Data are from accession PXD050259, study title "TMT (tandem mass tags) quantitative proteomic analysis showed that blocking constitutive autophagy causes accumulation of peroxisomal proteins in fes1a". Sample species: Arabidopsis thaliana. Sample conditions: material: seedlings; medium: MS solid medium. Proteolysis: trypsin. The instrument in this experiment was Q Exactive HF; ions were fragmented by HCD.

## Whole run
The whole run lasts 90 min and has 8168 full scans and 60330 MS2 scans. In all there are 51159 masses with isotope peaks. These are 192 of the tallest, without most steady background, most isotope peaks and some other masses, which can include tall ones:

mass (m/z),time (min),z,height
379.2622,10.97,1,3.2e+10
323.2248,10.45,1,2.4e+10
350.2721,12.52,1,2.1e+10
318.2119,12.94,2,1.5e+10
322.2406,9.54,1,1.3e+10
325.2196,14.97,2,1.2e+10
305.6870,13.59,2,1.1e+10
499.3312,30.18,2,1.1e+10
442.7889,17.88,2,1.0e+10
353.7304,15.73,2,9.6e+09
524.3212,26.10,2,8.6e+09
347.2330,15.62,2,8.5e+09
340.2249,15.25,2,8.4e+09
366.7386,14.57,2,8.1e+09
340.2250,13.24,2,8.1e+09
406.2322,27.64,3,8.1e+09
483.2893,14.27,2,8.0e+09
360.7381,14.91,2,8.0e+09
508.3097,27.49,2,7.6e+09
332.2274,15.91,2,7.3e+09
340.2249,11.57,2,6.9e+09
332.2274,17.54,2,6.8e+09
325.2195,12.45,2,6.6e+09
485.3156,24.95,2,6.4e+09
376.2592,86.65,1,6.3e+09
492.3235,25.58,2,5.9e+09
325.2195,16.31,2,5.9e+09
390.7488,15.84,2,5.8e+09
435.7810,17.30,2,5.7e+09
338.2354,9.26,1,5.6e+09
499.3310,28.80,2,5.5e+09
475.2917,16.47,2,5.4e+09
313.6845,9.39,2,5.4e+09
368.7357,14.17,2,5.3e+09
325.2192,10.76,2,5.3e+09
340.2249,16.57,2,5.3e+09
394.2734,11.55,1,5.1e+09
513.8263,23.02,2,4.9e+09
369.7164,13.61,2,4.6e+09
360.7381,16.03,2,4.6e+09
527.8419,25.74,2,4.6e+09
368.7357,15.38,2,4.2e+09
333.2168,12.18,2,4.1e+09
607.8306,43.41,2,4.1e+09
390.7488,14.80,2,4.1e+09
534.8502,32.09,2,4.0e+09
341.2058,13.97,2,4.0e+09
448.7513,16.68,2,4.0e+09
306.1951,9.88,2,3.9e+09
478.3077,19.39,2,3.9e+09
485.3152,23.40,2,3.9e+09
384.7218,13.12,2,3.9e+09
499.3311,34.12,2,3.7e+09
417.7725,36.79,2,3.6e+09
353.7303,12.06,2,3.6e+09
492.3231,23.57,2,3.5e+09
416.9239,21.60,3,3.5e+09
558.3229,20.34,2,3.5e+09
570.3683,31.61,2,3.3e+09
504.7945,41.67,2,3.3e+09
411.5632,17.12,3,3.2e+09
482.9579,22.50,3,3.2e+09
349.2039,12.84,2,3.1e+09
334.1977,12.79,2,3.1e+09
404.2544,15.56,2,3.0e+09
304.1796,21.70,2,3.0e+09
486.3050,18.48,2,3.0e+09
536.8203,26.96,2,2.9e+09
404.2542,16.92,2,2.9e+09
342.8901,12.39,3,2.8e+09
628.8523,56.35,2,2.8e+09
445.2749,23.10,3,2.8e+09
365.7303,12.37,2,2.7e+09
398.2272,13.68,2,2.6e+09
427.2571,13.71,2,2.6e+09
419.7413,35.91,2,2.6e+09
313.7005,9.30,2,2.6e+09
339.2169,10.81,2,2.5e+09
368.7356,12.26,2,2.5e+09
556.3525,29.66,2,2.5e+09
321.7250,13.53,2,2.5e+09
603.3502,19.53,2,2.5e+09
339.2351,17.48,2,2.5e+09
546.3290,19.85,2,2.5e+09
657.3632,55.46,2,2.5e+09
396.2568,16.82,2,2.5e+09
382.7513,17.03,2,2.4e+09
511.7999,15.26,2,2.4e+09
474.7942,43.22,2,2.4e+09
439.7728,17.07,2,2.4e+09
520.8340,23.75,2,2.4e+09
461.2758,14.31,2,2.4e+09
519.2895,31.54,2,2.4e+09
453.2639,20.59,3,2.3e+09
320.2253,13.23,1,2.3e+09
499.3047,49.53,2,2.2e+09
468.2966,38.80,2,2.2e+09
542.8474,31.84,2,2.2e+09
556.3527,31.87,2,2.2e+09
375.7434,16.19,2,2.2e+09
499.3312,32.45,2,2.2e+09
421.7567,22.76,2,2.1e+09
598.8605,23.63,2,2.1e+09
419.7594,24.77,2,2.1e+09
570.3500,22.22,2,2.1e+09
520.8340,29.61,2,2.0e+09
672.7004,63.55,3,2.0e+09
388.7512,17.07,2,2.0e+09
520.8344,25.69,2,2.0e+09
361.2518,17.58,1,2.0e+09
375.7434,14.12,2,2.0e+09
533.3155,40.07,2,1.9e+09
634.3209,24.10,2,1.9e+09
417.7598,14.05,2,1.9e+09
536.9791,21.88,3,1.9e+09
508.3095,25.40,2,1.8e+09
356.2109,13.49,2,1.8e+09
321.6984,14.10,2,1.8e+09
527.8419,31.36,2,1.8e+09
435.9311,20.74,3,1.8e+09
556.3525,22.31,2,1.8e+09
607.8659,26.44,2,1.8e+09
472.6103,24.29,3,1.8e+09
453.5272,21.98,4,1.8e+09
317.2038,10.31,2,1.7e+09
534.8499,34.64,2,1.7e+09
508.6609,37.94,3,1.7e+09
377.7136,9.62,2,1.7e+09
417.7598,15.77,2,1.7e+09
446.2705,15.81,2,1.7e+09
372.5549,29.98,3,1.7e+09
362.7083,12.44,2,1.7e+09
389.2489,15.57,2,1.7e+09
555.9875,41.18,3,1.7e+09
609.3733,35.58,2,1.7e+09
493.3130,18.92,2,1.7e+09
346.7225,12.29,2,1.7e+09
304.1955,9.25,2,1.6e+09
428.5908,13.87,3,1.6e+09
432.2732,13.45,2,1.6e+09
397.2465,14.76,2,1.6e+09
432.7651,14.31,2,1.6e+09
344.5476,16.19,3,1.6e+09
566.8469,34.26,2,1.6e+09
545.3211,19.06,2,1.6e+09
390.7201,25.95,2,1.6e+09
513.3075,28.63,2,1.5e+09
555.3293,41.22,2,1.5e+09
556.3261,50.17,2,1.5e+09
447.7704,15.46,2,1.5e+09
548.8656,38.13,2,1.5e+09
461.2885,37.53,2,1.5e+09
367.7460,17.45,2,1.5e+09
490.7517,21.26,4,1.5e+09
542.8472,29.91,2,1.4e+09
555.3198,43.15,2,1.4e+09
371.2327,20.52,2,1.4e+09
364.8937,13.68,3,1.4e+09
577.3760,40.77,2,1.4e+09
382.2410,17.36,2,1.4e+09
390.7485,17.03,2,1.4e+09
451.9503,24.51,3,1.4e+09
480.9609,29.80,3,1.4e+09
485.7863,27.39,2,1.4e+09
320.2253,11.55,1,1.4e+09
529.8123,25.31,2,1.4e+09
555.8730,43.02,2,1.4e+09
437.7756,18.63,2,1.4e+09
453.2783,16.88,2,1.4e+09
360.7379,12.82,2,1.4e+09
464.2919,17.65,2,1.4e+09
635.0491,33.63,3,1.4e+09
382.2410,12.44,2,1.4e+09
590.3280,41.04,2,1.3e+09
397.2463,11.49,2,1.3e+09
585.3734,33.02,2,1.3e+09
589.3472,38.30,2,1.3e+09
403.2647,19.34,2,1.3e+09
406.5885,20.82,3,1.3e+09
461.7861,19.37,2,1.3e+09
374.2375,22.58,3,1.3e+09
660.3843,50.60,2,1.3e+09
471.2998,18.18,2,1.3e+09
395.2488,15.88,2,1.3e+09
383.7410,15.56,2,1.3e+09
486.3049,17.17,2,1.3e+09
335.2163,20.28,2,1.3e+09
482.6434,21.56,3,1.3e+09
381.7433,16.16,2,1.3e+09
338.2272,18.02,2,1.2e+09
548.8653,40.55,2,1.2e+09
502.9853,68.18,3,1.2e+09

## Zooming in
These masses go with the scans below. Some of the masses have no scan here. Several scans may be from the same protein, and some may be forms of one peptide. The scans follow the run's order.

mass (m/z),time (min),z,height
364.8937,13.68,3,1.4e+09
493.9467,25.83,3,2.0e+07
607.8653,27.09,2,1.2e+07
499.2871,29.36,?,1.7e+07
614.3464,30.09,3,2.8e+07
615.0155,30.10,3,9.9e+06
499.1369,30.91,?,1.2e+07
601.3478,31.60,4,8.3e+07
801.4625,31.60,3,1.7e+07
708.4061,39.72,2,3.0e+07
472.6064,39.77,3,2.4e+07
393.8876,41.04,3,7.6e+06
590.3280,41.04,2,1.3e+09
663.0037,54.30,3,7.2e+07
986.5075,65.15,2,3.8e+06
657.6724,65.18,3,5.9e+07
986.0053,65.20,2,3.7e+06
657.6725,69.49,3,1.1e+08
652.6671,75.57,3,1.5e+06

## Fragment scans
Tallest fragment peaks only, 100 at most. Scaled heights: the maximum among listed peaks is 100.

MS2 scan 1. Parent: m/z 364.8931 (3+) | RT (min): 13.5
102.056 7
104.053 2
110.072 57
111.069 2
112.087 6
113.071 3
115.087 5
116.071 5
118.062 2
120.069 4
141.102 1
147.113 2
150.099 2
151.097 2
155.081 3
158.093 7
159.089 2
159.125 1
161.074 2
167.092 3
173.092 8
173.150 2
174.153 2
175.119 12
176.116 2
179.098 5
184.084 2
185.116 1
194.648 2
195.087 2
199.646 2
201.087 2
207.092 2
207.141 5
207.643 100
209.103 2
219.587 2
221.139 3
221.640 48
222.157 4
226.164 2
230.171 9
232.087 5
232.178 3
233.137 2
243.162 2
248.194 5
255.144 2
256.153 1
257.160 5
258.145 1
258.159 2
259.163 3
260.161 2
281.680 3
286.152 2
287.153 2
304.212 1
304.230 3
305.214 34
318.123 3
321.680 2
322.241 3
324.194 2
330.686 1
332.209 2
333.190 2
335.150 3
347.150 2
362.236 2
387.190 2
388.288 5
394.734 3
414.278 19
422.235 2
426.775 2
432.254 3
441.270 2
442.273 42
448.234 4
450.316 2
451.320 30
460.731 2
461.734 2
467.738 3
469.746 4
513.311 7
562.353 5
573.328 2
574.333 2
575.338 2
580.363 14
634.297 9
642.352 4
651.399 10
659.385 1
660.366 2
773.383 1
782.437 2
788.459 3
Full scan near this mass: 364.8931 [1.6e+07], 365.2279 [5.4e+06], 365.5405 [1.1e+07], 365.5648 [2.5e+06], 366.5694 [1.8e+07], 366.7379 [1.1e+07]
Leading candidate: TAIRAEK(tmtpro)
Assignment confidence: likely
Assignments:
ion	m/z
y_1	451.320
y_1²⁺	226.164
y_2	580.363
y_3	651.399
b_2	173.092
b_4	442.273
b_4²⁺	221.640
b_5	513.311
b_5²⁺	257.160
b_6	642.352
b_6²⁺	321.680
y_2-H2O	562.353
y_2-H2O²⁺	281.680
b_2-H2O	155.081
a_4	414.278
immonium E	102.056
immonium R-NH3	112.087
whole tag	305.214

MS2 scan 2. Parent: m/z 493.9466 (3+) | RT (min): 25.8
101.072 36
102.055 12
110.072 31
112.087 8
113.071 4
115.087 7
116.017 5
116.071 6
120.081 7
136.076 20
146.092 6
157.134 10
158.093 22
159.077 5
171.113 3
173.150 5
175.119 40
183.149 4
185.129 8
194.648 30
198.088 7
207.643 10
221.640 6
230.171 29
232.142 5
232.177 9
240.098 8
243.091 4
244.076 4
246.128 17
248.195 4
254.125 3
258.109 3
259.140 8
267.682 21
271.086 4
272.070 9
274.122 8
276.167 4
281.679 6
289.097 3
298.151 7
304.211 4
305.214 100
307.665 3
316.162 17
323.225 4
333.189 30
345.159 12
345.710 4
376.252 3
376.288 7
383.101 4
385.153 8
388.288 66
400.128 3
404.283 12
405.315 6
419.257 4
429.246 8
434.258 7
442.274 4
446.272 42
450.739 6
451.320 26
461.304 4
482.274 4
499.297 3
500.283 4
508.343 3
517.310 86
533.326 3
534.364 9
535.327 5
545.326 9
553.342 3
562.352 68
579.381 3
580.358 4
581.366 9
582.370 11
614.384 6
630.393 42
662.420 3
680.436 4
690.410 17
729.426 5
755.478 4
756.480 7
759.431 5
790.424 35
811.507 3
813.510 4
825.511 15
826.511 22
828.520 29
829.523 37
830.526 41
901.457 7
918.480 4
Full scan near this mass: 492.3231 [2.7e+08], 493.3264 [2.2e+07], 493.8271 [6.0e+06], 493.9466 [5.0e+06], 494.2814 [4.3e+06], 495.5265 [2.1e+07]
Leading candidate: K(tmtpro)EQC(cam)LALGTR
Assignment confidence: likely
Competing matches: (tmtpro)-KEQC(cam)LALGTR, long shot
The peaks do not settle the modification site.
Assignments under the best match:
ion	m/z
y_1	175.119
y_2	276.167
y_3	333.189
y_4	446.272
y_5	517.310
y_6	630.393
y_7	790.424
y_8	918.480
b_2	562.352
b_2²⁺	281.679
b_3	690.410
b_3²⁺	345.710
y_1-NH3	158.093
y_2-NH3	259.140
y_3-NH3	316.162
y_4-NH3	429.246
y_5-H2O	499.297
y_5-NH3	500.283
y_8-NH3	901.457
y_8-H2O²⁺	450.739
b_2-NH3	545.326
a_1	405.315
a_3	662.420
internal C(cam)LA	345.159
immonium Q	101.072
immonium E	102.055
immonium R-NH3	112.087
whole tag	305.214

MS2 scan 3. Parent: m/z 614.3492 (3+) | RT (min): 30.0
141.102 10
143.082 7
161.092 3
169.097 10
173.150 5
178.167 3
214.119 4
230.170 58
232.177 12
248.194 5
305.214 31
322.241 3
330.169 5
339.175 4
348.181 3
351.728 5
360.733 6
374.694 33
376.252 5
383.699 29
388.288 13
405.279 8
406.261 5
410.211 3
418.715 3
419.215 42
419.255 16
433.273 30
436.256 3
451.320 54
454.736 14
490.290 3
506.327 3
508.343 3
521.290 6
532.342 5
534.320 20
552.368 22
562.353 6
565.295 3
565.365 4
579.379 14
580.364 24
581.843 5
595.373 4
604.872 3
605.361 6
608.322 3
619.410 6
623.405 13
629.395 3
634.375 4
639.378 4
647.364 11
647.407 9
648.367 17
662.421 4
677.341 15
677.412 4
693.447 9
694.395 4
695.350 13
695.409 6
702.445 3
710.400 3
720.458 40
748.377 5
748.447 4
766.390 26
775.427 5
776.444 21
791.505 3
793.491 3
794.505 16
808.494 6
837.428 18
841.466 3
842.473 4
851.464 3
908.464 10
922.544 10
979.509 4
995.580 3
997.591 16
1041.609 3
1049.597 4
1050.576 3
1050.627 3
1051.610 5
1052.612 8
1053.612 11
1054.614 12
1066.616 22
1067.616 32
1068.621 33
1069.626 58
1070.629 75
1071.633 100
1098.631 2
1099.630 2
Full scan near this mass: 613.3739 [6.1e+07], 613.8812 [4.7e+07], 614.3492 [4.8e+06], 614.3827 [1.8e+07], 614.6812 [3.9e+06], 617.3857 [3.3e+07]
Leading candidate: (tmtpro)-TDSSAAAAAAPATK(tmtpro)
Assignment confidence: near certain
Assignments:
ion	m/z
y_1	451.320
y_2	552.368
y_3	623.405
y_4	720.458
y_4²⁺	360.733
b_1	406.261
b_2	521.290
b_3	608.322
b_4	695.350
b_5	766.390
b_6	837.428
b_7	908.464
b_8	979.509
y_4-H2O	702.445
y_4-H2O²⁺	351.728
b_4-H2O	677.341
b_5-H2O	748.377
whole tag	305.214

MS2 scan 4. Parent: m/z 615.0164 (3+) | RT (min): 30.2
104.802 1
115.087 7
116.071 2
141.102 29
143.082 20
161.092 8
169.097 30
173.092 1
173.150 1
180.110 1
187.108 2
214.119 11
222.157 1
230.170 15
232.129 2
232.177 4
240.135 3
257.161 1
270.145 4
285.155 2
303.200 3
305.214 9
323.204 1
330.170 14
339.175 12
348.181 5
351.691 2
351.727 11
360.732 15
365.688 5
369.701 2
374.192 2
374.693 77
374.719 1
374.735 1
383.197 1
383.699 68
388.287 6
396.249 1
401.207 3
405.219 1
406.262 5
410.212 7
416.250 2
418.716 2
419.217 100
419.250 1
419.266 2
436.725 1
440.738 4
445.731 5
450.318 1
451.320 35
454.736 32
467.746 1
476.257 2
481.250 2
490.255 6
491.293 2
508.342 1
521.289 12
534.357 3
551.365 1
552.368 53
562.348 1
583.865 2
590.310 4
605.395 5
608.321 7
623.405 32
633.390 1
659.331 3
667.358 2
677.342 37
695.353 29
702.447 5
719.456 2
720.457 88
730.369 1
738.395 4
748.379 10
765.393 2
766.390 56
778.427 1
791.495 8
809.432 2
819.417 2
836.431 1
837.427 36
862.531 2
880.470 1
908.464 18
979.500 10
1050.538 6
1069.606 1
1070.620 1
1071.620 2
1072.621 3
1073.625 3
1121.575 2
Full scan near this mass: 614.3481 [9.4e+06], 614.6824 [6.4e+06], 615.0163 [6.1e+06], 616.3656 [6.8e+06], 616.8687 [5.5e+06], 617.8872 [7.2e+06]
Leading candidate: (tmtpro)-TDSSAAAAAAPATK(tmtpro) via the M+2 peak
Assignment confidence: near certain
Assignments:
ion	m/z
y_1	451.320
y_2	552.368
y_3	623.405
y_4	720.457
y_4²⁺	360.732
y_5	791.495
y_5²⁺	396.249
y_6	862.531
b_1	406.262
b_2	521.289
b_3	608.321
b_4	695.353
b_5	766.390
b_6	837.427
b_7	908.464
b_8	979.500
b_9	1050.538
b_10	1121.575
y_2-H2O	534.357
y_3-H2O	605.395
y_3-H2O²⁺	303.200
y_4-H2O	702.447
y_4-H2O²⁺	351.727
b_3-H2O	590.310
b_4-H2O	677.342
b_5-H2O	748.379
b_6-H2O	819.417
a_4	667.358
a_5	738.395
a_6	809.432
a_7	880.470
internal AA-CO	115.087
internal AP-CO	141.102
internal AA	143.082
internal AP	169.097
internal AT	173.092
internal AAA	214.119
internal AAP	240.135
internal PAT	270.145
internal AAAA	285.155
whole tag	305.214

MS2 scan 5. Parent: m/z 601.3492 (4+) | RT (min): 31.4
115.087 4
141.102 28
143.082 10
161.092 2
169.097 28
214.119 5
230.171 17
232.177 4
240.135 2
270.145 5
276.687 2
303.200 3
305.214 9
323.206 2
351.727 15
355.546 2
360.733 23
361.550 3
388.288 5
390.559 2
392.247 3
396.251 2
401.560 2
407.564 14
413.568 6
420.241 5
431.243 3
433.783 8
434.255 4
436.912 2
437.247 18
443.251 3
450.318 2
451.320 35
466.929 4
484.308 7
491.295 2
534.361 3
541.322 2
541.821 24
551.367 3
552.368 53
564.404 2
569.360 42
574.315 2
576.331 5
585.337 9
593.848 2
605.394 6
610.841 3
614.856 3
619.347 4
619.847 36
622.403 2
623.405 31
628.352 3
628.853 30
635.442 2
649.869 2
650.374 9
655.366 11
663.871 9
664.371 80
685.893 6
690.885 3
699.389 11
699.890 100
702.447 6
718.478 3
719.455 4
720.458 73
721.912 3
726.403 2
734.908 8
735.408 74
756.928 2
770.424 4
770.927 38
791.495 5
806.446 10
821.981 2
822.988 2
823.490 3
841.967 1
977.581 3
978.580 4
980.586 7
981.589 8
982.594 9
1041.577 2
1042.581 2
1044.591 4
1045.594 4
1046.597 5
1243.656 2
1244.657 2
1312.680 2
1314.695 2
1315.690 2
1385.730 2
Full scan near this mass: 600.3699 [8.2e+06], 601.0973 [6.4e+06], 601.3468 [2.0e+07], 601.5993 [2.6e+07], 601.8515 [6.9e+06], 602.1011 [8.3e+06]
Relative to scan 3, this peptide measures about 561.34 Da heavier. Recurring here: that scan's y_1, y_2, y_3, y_4 and y_4²⁺.
Leading candidate: (tmtpro)-EK(tmtpro)TDSSAAAAAAPATK(tmtpro)
Assignment confidence: near certain
Assignments:
ion	m/z
y_1	451.320
y_2	552.368
y_2²⁺	276.687
y_3	623.405
y_4	720.458
y_4²⁺	360.733
y_5	791.495
y_5²⁺	396.251
b_1	434.255
b_2²⁺	433.783
b_3²⁺	484.308
b_4²⁺	541.821
b_5²⁺	585.337
b_6²⁺	628.853
b_7²⁺	664.371
b_8²⁺	699.890
b_9²⁺	735.408
b_10²⁺	770.927
b_11²⁺	806.446
b_12²⁺	841.967
y_2-H2O	534.361
y_3-H2O	605.394
y_3-H2O²⁺	303.200
y_4-H2O	702.447
y_4-H2O²⁺	351.727
b_5-H2O²⁺	576.331
b_6-H2O²⁺	619.847
b_7-H2O²⁺	655.366
b_8-H2O²⁺	690.885
b_9-H2O²⁺	726.403
internal AA-CO	115.087
internal AP-CO	141.102
internal AA	143.082
internal AP	169.097
internal AAA	214.119
internal AAP	240.135
internal PAT	270.145
whole tag	305.214

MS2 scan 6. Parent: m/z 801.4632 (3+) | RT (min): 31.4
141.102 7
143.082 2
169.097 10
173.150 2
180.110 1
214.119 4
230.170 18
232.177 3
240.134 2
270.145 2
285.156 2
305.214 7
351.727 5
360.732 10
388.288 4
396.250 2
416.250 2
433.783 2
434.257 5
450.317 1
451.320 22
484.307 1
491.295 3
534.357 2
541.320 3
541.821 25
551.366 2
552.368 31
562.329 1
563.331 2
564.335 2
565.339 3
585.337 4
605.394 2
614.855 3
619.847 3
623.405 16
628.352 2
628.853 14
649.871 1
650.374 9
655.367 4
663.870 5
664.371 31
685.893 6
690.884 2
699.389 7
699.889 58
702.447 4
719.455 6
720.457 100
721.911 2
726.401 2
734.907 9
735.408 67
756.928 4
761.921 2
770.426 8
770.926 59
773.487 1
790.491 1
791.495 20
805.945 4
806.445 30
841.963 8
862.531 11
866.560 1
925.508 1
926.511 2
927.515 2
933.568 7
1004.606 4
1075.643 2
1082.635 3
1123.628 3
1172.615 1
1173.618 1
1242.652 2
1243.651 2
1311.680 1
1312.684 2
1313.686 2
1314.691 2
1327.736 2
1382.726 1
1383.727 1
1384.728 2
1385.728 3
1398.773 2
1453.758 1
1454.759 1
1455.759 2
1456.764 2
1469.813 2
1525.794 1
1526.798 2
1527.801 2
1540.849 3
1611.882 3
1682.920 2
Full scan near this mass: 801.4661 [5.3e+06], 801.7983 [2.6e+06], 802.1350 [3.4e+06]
Same neutral mass as scan 5, in a different charge state and at about the same time. The peaks in common include that scan's b_12²⁺, y_1, y_2, y_3, y_4, y_4²⁺, y_5 and y_5²⁺.
Leading candidate: (tmtpro)-EK(tmtpro)TDSSAAAAAAPATK(tmtpro)
Assignment confidence: near certain
Assignments:
ion	m/z
y_1	451.320
y_2	552.368
y_3	623.405
y_4	720.457
y_4²⁺	360.732
y_5	791.495
y_5²⁺	396.250
y_6	862.531
y_7	933.568
y_8	1004.606
y_9	1075.643
b_1	434.257
b_2	866.560
b_2²⁺	433.783
b_3²⁺	484.307
b_4	1082.635
b_4²⁺	541.821
b_5²⁺	585.337
b_6²⁺	628.853
b_7	1327.736
b_7²⁺	664.371
b_8	1398.773
b_8²⁺	699.889
b_9	1469.813
b_9²⁺	735.408
b_10	1540.849
b_10²⁺	770.926
b_11	1611.882
b_11²⁺	806.445
b_12	1682.920
b_12²⁺	841.963
y_2-H2O	534.357
y_3-H2O	605.394
y_4-H2O	702.447
y_4-H2O²⁺	351.727
y_5-H2O	773.487
b_6-H2O²⁺	619.847
b_7-H2O²⁺	655.367
b_8-H2O²⁺	690.884
b_9-H2O²⁺	726.401
b_10-H2O²⁺	761.921
internal AP-CO	141.102
internal AA	143.082
internal AP	169.097
internal AAA	214.119
internal AAP	240.134
internal PAT	270.145
internal AAAA	285.156
whole tag	305.214

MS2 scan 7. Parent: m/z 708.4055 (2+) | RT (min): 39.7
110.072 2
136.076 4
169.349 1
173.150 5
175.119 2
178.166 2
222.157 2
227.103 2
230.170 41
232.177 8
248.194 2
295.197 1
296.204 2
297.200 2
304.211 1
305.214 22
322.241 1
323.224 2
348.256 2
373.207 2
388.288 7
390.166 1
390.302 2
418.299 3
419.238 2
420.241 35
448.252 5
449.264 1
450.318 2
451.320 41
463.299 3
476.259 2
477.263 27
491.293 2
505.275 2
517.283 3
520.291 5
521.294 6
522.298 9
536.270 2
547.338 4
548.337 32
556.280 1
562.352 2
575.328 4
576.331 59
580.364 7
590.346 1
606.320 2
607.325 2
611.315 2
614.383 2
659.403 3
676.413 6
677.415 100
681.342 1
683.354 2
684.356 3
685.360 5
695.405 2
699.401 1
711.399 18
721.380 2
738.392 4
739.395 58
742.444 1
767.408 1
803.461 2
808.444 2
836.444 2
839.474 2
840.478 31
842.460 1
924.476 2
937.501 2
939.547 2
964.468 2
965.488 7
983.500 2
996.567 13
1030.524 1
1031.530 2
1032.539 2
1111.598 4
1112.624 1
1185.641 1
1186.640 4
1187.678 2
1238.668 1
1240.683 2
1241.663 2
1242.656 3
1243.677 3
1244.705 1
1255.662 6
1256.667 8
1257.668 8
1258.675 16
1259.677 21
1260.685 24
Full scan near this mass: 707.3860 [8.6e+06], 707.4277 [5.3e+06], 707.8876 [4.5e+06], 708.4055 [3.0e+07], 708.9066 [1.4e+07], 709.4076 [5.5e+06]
Leading candidate: (tmtpro)-DGVYPEK(tmtpro)
Assignment confidence: near certain
Assignments:
ion	m/z
y_1	451.320
y_2	580.364
y_3	677.415
y_4	840.478
y_5	939.547
y_6	996.567
b_1	420.241
b_2	477.263
b_3	576.331
b_4	739.395
b_5	836.444
b_6	965.488
y_2-H2O	562.352
y_3-H2O	659.403
b_4-H2O	721.380
a_2	449.264
a_3	548.337
a_4	711.399
a_6	937.501
prec-H2O²⁺	699.401
internal PE	227.103
internal YPE	390.166
immonium Y	136.076
whole tag	305.214

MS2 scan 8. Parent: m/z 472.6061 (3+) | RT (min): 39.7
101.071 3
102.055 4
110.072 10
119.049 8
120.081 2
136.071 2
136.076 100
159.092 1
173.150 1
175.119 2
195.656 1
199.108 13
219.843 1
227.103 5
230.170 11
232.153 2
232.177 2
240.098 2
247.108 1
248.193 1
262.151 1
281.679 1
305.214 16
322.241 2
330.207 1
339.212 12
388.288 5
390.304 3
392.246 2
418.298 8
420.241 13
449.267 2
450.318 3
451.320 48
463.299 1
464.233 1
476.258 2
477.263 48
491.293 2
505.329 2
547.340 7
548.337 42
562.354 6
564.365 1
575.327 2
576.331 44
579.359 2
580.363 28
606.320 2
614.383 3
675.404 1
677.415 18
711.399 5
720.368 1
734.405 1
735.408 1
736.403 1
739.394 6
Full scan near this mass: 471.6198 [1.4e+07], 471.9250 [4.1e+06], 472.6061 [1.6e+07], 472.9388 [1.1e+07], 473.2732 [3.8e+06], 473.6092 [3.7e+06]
The same neutral mass as scan 7, at another charge and at about the same time. Shared peaks include that scan's b_1, b_2, b_3, b_4, y_1, y_2 and y_3.
Leading candidate: (tmtpro)-DGVYPEK(tmtpro)
Assignment confidence: near certain
Assignments:
ion	m/z
y_1	451.320
y_2	580.363
y_3	677.415
y_3²⁺	339.212
b_1	420.241
b_2	477.263
b_3	576.331
b_4	739.394
y_2-H2O	562.354
y_2-H2O²⁺	281.679
y_3-H2O²⁺	330.207
a_1	392.246
a_2	449.267
a_3	548.337
a_4	711.399
internal PE-CO	199.108
internal PE	227.103
immonium E	102.055
immonium Y	136.076
whole tag	305.214

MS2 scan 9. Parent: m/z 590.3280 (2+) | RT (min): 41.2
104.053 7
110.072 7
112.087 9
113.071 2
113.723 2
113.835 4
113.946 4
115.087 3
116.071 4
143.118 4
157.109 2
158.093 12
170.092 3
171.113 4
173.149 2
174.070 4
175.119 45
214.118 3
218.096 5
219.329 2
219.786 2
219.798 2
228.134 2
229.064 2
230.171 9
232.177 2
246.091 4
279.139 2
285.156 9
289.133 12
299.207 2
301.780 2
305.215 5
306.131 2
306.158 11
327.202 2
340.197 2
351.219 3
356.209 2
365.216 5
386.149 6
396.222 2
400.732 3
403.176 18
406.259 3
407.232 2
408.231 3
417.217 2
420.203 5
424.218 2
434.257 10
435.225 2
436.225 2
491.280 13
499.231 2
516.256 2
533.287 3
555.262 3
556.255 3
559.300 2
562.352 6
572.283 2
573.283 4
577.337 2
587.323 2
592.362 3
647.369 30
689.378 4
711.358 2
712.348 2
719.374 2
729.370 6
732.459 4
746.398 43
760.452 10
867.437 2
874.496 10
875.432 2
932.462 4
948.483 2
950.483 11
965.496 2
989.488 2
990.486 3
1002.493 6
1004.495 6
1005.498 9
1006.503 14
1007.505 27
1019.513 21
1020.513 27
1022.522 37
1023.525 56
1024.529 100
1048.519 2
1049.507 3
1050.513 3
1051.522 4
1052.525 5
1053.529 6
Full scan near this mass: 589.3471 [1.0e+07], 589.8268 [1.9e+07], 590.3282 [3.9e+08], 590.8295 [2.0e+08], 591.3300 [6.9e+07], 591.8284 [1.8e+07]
Leading candidate: (tmtpro)-EGVGLNMR
Assignment confidence: near certain
Assignments:
ion	m/z
y_1	175.119
y_2	306.158
y_3	420.203
y_4	533.287
y_6	689.378
y_7	746.398
b_1	434.257
b_2	491.280
b_4	647.369
b_5	760.452
b_6	874.496
y_1-H2O	157.109
y_1-NH3	158.093
y_2-NH3	289.133
y_3-NH3	403.176
y_4-NH3	516.256
y_5-NH3	573.283
y_7-NH3	729.370
a_1	406.259
a_3	562.352
a_5	732.459
internal GVG	214.118
internal GLN	285.156
internal GVGL	327.202
immonium M	104.053
immonium R-NH3	112.087
whole tag	305.215

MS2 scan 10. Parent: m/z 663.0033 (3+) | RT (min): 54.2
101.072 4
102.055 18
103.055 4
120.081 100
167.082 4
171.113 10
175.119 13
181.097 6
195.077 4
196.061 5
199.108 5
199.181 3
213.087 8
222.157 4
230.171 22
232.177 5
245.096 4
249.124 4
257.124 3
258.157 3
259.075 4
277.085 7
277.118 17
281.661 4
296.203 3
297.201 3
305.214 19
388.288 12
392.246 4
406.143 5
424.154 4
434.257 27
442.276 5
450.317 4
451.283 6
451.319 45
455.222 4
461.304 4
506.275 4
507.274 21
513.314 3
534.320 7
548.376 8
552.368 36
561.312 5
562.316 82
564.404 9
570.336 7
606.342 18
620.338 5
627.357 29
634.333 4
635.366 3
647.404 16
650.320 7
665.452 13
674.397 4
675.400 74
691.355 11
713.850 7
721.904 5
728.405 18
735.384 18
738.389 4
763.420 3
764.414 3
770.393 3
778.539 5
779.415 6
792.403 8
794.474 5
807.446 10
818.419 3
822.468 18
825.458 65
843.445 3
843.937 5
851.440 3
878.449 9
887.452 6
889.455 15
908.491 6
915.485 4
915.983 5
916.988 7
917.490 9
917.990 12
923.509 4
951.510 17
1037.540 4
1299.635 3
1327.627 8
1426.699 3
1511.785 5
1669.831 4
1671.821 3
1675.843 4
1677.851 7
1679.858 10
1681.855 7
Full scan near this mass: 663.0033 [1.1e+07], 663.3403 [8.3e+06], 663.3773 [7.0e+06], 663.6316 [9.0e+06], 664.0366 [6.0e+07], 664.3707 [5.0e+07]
Leading candidate: (tmtpro)-EQIFEM(ox)PTGGAAIM(ox)R
Assignment confidence: near certain
Assignments:
ion	m/z
y_1	175.119
y_4	506.275
y_6	634.333
y_7	691.355
y_8	792.403
y_9	889.455
b_1	434.257
b_2	562.316
b_3	675.400
b_4	822.468
b_5	951.510
y_2-CH4SO	258.157
y_4-CH4SO	442.276
y_5-CH4SO	513.314
y_6-CH4SO	570.336
y_7-CH4SO	627.357
y_8-CH4SO	728.405
y_9-CH4SO	825.458
a_2	534.320
a_3	647.404
a_4	794.474
a_5	923.509
internal GGAA	257.124
internal FEM(ox)-H2O	406.143
internal FEM(ox)	424.154
internal PTGGAA	455.222
immonium Q	101.072
immonium E	102.055
immonium F	120.081
whole tag	305.214

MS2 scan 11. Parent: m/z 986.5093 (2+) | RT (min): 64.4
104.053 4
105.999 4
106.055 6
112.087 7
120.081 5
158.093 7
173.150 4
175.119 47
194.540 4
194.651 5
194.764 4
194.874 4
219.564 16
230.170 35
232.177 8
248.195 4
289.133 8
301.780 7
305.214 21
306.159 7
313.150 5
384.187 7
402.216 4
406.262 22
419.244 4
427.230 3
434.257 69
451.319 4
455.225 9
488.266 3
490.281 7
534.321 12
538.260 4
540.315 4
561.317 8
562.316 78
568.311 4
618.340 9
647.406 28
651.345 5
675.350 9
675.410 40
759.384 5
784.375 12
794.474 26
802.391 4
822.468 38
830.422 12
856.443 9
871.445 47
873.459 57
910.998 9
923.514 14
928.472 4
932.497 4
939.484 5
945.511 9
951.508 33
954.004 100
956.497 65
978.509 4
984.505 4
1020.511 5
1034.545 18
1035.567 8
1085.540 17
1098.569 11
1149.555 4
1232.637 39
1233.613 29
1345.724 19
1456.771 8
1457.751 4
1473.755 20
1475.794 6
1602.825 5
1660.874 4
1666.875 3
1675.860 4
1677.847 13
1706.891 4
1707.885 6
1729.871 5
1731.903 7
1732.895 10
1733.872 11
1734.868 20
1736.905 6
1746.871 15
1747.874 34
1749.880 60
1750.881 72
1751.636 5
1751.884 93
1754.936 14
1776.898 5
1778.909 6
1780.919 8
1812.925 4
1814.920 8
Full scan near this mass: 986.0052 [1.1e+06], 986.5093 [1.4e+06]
Leading candidate: (tmtpro)-EQIFEM(ox)PTGGAAIMR via the M+1 peak
Assignment confidence: near certain
Assignments:
ion	m/z
y_1	175.119
y_2	306.159
y_3	419.244
y_4	490.281
y_5	561.317
y_6	618.340
y_9	873.459
b_1	434.257
b_2	562.316
b_4	822.468
b_5	951.508
y_1-NH3	158.093
y_2-NH3	289.133
y_3-NH3	402.216
y_8-NH3	759.384
y_9-NH3	856.443
y_10-CH4SO	956.497
y_11-CH4SO	1085.540
y_14-CH4SO	1473.755
b_6-CH4SO	1034.545
b_14-CH4SO	1732.895
a_1	406.262
a_2	534.321
a_3	647.406
a_4	794.474
a_5	923.514
prec-CH4SO²⁺	954.004
internal PTGG	313.150
internal PTGGA	384.187
internal PTGGAA	455.225
immonium M	104.053
immonium R-NH3	112.087
immonium F	120.081
whole tag	305.214

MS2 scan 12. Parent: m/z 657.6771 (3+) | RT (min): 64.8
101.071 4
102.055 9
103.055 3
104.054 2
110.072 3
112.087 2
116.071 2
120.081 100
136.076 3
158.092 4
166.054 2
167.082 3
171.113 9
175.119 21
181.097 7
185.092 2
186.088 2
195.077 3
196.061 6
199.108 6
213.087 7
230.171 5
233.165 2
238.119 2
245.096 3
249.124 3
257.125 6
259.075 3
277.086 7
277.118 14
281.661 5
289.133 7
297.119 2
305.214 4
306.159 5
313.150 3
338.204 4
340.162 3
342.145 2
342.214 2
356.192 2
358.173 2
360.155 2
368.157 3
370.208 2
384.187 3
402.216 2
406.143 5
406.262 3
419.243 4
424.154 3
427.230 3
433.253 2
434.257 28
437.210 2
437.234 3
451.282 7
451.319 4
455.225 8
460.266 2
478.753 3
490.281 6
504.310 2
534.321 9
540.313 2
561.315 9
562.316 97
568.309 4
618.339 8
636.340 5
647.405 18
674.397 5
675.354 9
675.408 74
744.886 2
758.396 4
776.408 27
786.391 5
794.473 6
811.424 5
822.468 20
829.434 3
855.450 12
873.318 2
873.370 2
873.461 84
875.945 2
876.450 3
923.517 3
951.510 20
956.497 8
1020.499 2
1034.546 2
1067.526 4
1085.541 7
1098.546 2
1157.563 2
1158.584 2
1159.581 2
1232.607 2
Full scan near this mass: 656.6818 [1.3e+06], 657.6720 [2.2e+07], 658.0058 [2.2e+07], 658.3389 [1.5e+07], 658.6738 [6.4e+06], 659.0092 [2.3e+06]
Relative to scan 10, this peptide measures about 15.98 Da lighter. Shared peaks include scan 10's b_1, b_2, b_4, b_5 and y_1. Shifted by that mass: scan 10's y_6 to 618.339, y_8 to 776.408, y_9 to 873.461.
Leading candidate: (tmtpro)-EQIFEM(ox)PTGGAAIMR
Assignment confidence: very likely
Assignments:
ion	m/z
y_1	175.119
y_2	306.159
y_3	419.243
y_4	490.281
y_5	561.315
y_6	618.339
y_7	675.354
y_8	776.408
y_9	873.461
y_9²⁺	437.234
y_10	1020.499
b_1	434.257
b_2	562.316
b_4	822.468
b_5	951.510
b_6	1098.546
y_1-NH3	158.092
y_2-NH3	289.133
y_3-NH3	402.216
y_8-H2O	758.396
y_9-H2O	855.450
y_10-CH4SO	956.497
y_11-CH4SO	1085.541
y_12-CH4SO	1232.607
b_6-CH4SO	1034.546
a_1	406.262
a_2	534.321
a_3	647.405
a_4	794.473
a_5	923.517
prec-CH4SO³⁺	636.340
internal PT-CO	171.113
internal PT-H2O	181.097
internal GGA	186.088
internal PT	199.108
internal M(ox)P	245.096
internal FE-CO	249.124
internal GGAA	257.125
internal EM(ox)-H2O	259.075
internal EM(ox)	277.086
internal FE	277.118
internal PTGG	313.150
internal PTGGA	384.187
internal FEM(ox)-H2O	406.143
internal FEM(ox)	424.154
internal PTGGAA	455.225
immonium Q	101.071
immonium E	102.055
immonium M	104.054
immonium R-NH3	112.087
immonium F	120.081
whole tag	305.214

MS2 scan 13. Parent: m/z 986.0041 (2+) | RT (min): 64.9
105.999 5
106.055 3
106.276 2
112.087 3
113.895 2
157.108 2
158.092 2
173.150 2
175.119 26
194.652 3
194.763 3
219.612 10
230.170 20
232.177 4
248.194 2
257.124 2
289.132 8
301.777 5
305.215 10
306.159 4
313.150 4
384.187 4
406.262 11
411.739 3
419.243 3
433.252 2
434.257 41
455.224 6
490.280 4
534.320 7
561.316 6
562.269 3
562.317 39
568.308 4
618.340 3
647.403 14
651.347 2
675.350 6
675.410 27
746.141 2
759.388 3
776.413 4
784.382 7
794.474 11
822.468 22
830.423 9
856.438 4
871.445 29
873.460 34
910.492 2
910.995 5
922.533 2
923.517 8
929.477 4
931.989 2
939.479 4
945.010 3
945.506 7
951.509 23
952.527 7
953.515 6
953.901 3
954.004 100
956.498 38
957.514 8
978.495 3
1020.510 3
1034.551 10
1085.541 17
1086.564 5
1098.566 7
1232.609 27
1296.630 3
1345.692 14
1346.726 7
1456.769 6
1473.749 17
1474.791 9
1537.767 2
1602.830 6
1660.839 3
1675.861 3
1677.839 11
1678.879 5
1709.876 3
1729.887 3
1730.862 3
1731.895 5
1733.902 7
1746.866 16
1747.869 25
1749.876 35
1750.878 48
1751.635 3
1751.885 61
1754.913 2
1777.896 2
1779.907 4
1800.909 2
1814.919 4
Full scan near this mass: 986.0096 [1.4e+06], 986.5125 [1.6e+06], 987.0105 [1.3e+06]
Same neutral mass as scan 12, at another charge and at about the same time. Shared peaks include that scan's y_3, y_4, y_5, y_6, y_7, y_8, y_9 and y_10.
Leading candidate: (tmtpro)-EQIFEM(ox)PTGGAAIMR
Assignment confidence: near certain
Assignments:
ion	m/z
y_1	175.119
y_2	306.159
y_3	419.243
y_4	490.280
y_5	561.316
y_6	618.340
y_7	675.350
y_8	776.413
y_9	873.460
y_10	1020.510
y_14	1537.767
b_1	434.257
b_2	562.317
b_3	675.410
b_4	822.468
b_5	951.509
b_8	1296.630
y_1-H2O	157.108
y_1-NH3	158.092
y_2-NH3	289.132
y_8-NH3	759.388
y_9-NH3	856.438
y_10-CH4SO	956.498
y_11-CH4SO	1085.541
y_12-CH4SO	1232.609
y_13-CH4SO	1345.692
y_14-CH4SO	1473.749
b_6-CH4SO	1034.551
a_1	406.262
a_2	534.320
a_3	647.403
a_4	794.474
a_5	923.517
prec-CH4SO²⁺	954.004
internal GGAA	257.124
internal PTGG	313.150
internal PTGGA	384.187
internal PTGGAA	455.224
immonium R-NH3	112.087
whole tag	305.215

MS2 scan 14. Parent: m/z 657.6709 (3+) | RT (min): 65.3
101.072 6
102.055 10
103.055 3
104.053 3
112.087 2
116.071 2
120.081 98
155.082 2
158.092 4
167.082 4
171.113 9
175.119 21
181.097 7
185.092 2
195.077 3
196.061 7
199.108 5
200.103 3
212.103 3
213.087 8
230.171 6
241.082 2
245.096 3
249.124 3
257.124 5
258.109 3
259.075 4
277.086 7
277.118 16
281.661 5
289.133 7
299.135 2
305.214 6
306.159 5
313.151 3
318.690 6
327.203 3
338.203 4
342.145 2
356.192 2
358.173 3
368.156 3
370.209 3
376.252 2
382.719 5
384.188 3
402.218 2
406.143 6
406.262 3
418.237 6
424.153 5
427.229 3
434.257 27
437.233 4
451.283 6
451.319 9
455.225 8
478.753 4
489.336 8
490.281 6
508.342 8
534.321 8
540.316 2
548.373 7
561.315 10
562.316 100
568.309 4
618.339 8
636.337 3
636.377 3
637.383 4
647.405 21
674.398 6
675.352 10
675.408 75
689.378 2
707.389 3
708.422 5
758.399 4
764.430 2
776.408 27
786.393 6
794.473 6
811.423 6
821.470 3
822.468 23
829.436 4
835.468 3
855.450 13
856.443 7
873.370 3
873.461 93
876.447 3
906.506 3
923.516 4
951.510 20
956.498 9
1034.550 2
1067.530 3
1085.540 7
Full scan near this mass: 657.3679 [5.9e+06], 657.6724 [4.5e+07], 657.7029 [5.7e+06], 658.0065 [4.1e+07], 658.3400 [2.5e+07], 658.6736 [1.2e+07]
Same neutral mass as scan 13, at another charge and at about the same time. The peaks in common include scan 13's b_5, y_1, y_2, y_4, y_5, y_6, y_8 and y_9.
Leading candidate: (tmtpro)-EQIFEM(ox)PTGGAAIMR
Assignment confidence: near certain
Assignments:
ion	m/z
y_1	175.119
y_2	306.159
y_4	490.281
y_5	561.315
y_6	618.339
y_8	776.408
y_9	873.461
y_9²⁺	437.233
b_1	434.257
b_2	562.316
b_4	822.468
b_5	951.510
y_1-NH3	158.092
y_2-NH3	289.133
y_3-NH3	402.218
y_8-H2O	758.399
y_9-H2O	855.450
y_10-CH4SO	956.498
y_11-CH4SO	1085.540
b_6-CH4SO	1034.550
a_1	406.262
a_2	534.321
a_3	647.405
a_4	794.473
a_5	923.516
prec-CH4SO³⁺	636.337
internal PT-CO	171.113
internal PT-H2O	181.097
internal PT	199.108
internal GAA	200.103
internal M(ox)P	245.096
internal FE-CO	249.124
internal GGAA	257.124
internal EM(ox)-H2O	259.075
internal EM(ox)	277.086
internal FE	277.118
internal PTGG	313.151
internal PTGGA	384.188
internal FEM(ox)-H2O	406.143
internal FEM(ox)	424.153
internal PTGGAA	455.225
immonium Q	101.072
immonium E	102.055
immonium M	104.053
immonium R-NH3	112.087
immonium F	120.081
whole tag	305.214
Probable second peptide in the scan: (tmtpro)-AIM(ox)QAAQEVAEGK(tmtpro) (3+), giving y_1 451.319, b_2 489.336, y_2 508.342, y_3 637.383, y_4 708.422, b_4 764.430, b_5 835.468, b_6 906.506

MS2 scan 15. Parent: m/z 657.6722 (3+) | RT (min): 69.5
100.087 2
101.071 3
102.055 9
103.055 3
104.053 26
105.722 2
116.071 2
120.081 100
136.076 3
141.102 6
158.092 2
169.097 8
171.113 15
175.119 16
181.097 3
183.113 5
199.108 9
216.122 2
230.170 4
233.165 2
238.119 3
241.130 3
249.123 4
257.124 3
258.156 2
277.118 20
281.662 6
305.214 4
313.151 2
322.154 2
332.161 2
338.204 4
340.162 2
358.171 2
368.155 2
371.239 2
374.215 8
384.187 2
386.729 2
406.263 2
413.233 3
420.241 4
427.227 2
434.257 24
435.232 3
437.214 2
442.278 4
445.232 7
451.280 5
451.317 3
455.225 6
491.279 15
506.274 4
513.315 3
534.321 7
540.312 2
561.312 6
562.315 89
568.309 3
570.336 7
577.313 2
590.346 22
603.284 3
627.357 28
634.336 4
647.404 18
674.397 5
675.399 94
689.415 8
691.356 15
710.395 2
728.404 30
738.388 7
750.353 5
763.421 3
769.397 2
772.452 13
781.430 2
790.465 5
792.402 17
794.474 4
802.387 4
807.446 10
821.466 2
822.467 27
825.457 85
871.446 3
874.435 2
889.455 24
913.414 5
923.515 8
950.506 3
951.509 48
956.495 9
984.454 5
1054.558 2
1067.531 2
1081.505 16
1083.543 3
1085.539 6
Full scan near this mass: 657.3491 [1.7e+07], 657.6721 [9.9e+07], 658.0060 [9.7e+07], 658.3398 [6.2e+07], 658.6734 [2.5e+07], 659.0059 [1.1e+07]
Same neutral mass as scan 13, in a different charge state, but 5 min later. A modification may sit on another residue here, which would move the fragments between the two sites. Recurring here: that scan's b_1, b_2, b_3, b_4, b_5 and y_1.
Leading candidate: (tmtpro)-EQIFEMPTGGAAIM(ox)R
Assignment confidence: near certain
Assignments:
ion	m/z
y_1	175.119
y_2	322.154
y_4	506.274
y_5	577.313
y_6	634.336
y_7	691.356
y_8	792.402
y_9	889.455
y_9²⁺	445.232
b_1	434.257
b_2	562.315
b_3	675.399
b_4	822.467
b_5	951.509
y_1-NH3	158.092
y_2-CH4SO	258.156
y_3-CH4SO	371.239
y_4-CH4SO	442.278
y_5-CH4SO	513.315
y_6-CH4SO	570.336
y_7-CH4SO	627.357
y_8-CH4SO	728.404
y_9-CH4SO	825.457
y_9-H2O	871.446
y_9-CH4SO²⁺	413.233
y_10-CH4SO	956.495
y_11-CH4SO	1085.539
a_1	406.263
a_2	534.321
a_3	647.404
a_4	794.474
a_5	923.515
internal PT-CO	171.113
internal PT-H2O	181.097
internal PT	199.108
internal FE-CO	249.123
internal GGAA	257.124
internal FE	277.118
internal PTGG	313.151
internal PTGGA	384.187
internal PTGGAA	455.225
immonium Q	101.071
immonium E	102.055
immonium M	104.053
immonium F	120.081
whole tag	305.214

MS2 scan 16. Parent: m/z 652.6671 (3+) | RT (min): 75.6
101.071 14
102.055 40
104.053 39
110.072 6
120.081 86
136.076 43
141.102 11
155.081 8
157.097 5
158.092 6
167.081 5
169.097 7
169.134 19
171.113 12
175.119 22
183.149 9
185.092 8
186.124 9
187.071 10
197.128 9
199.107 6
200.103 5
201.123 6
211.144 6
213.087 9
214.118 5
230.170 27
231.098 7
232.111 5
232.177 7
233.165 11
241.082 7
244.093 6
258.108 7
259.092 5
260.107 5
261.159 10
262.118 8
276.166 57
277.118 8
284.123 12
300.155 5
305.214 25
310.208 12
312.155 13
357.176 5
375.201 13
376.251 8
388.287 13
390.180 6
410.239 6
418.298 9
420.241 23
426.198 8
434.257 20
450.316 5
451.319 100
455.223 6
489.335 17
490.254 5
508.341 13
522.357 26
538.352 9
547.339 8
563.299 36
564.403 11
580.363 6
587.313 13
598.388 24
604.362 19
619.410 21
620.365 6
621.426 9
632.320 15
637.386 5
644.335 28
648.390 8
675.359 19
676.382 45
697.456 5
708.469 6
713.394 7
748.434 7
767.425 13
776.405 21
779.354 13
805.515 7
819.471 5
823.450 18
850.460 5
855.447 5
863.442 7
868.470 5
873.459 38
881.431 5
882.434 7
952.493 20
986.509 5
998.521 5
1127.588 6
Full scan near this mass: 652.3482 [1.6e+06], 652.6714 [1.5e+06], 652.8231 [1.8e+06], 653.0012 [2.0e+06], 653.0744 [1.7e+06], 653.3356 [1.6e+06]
Compared with scan 14, this peptide measures about 15.01 Da lighter. The peaks in common include scan 14's b_1, y_1, y_8 and y_9.
Leading candidate: (tmtpro)-EQ(deam)IFEMPTGGAAIMR
Assignment confidence: near certain
Assignments:
ion	m/z
y_1	175.119
y_7	675.359
y_8	776.405
y_9	873.459
b_1	434.257
b_2	563.299
b_3	676.382
b_4	823.450
b_5	952.493
y_1-NH3	158.092
y_9-H2O	855.447
a_3	648.390
internal GAA	200.103
internal PTGGAA	455.223
immonium E	102.055
immonium M	104.053
immonium F	120.081
whole tag	305.214

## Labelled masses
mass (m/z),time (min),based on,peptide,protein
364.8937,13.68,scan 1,TAIRAEK(tmtpro) (uncertain),"psaD1 (or a close relative), if the peptide is right"
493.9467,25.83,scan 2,K(tmtpro)EQC(cam)LALGTR (site uncertain),psaD1 (or a close relative)
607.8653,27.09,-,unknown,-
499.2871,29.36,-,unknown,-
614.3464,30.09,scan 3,(tmtpro)-TDSSAAAAAAPATK(tmtpro),psaD1
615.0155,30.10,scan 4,(tmtpro)-TDSSAAAAAAPATK(tmtpro) via the M+2 peak,psaD1
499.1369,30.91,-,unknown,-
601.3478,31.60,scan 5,(tmtpro)-EK(tmtpro)TDSSAAAAAAPATK(tmtpro),psaD1
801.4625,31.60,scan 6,(tmtpro)-EK(tmtpro)TDSSAAAAAAPATK(tmtpro),psaD1
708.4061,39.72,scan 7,(tmtpro)-DGVYPEK(tmtpro),psaD1 (or a close relative)
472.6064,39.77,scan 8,(tmtpro)-DGVYPEK(tmtpro),psaD1 (or a close relative)
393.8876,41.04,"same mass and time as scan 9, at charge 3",(tmtpro)-EGVGLNMR,psaD1 (or a close relative)
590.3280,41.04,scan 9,(tmtpro)-EGVGLNMR,psaD1 (or a close relative)
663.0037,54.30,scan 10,(tmtpro)-EQIFEM(ox)PTGGAAIM(ox)R,psaD1 (or a close relative)
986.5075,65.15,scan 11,(tmtpro)-EQIFEM(ox)PTGGAAIMR via the M+1 peak,psaD1 (or a close relative)
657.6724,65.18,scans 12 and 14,(tmtpro)-EQIFEM(ox)PTGGAAIMR,psaD1 (or a close relative)
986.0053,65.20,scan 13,(tmtpro)-EQIFEM(ox)PTGGAAIMR,psaD1 (or a close relative)
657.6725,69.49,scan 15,(tmtpro)-EQIFEMPTGGAAIM(ox)R,psaD1 (or a close relative)
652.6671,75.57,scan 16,(tmtpro)-EQ(deam)IFEMPTGGAAIMR,psaD1 (or a close relative)

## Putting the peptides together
- Scans 2, 3, 4, 5, 6, 7, 8, 9, 10, 11, 12, 13, 14, 15 and 16: 6 peptides of Photosystem I reaction center subunit II-1, chloroplastic (psaD1, Q9S7H1). These scans cover residues 46-61, 107-121, 132-141, 168-174 and 180-187 of its 208 residues. 4 of the peptides could also come from a close relative. Scan 1 may belong here too.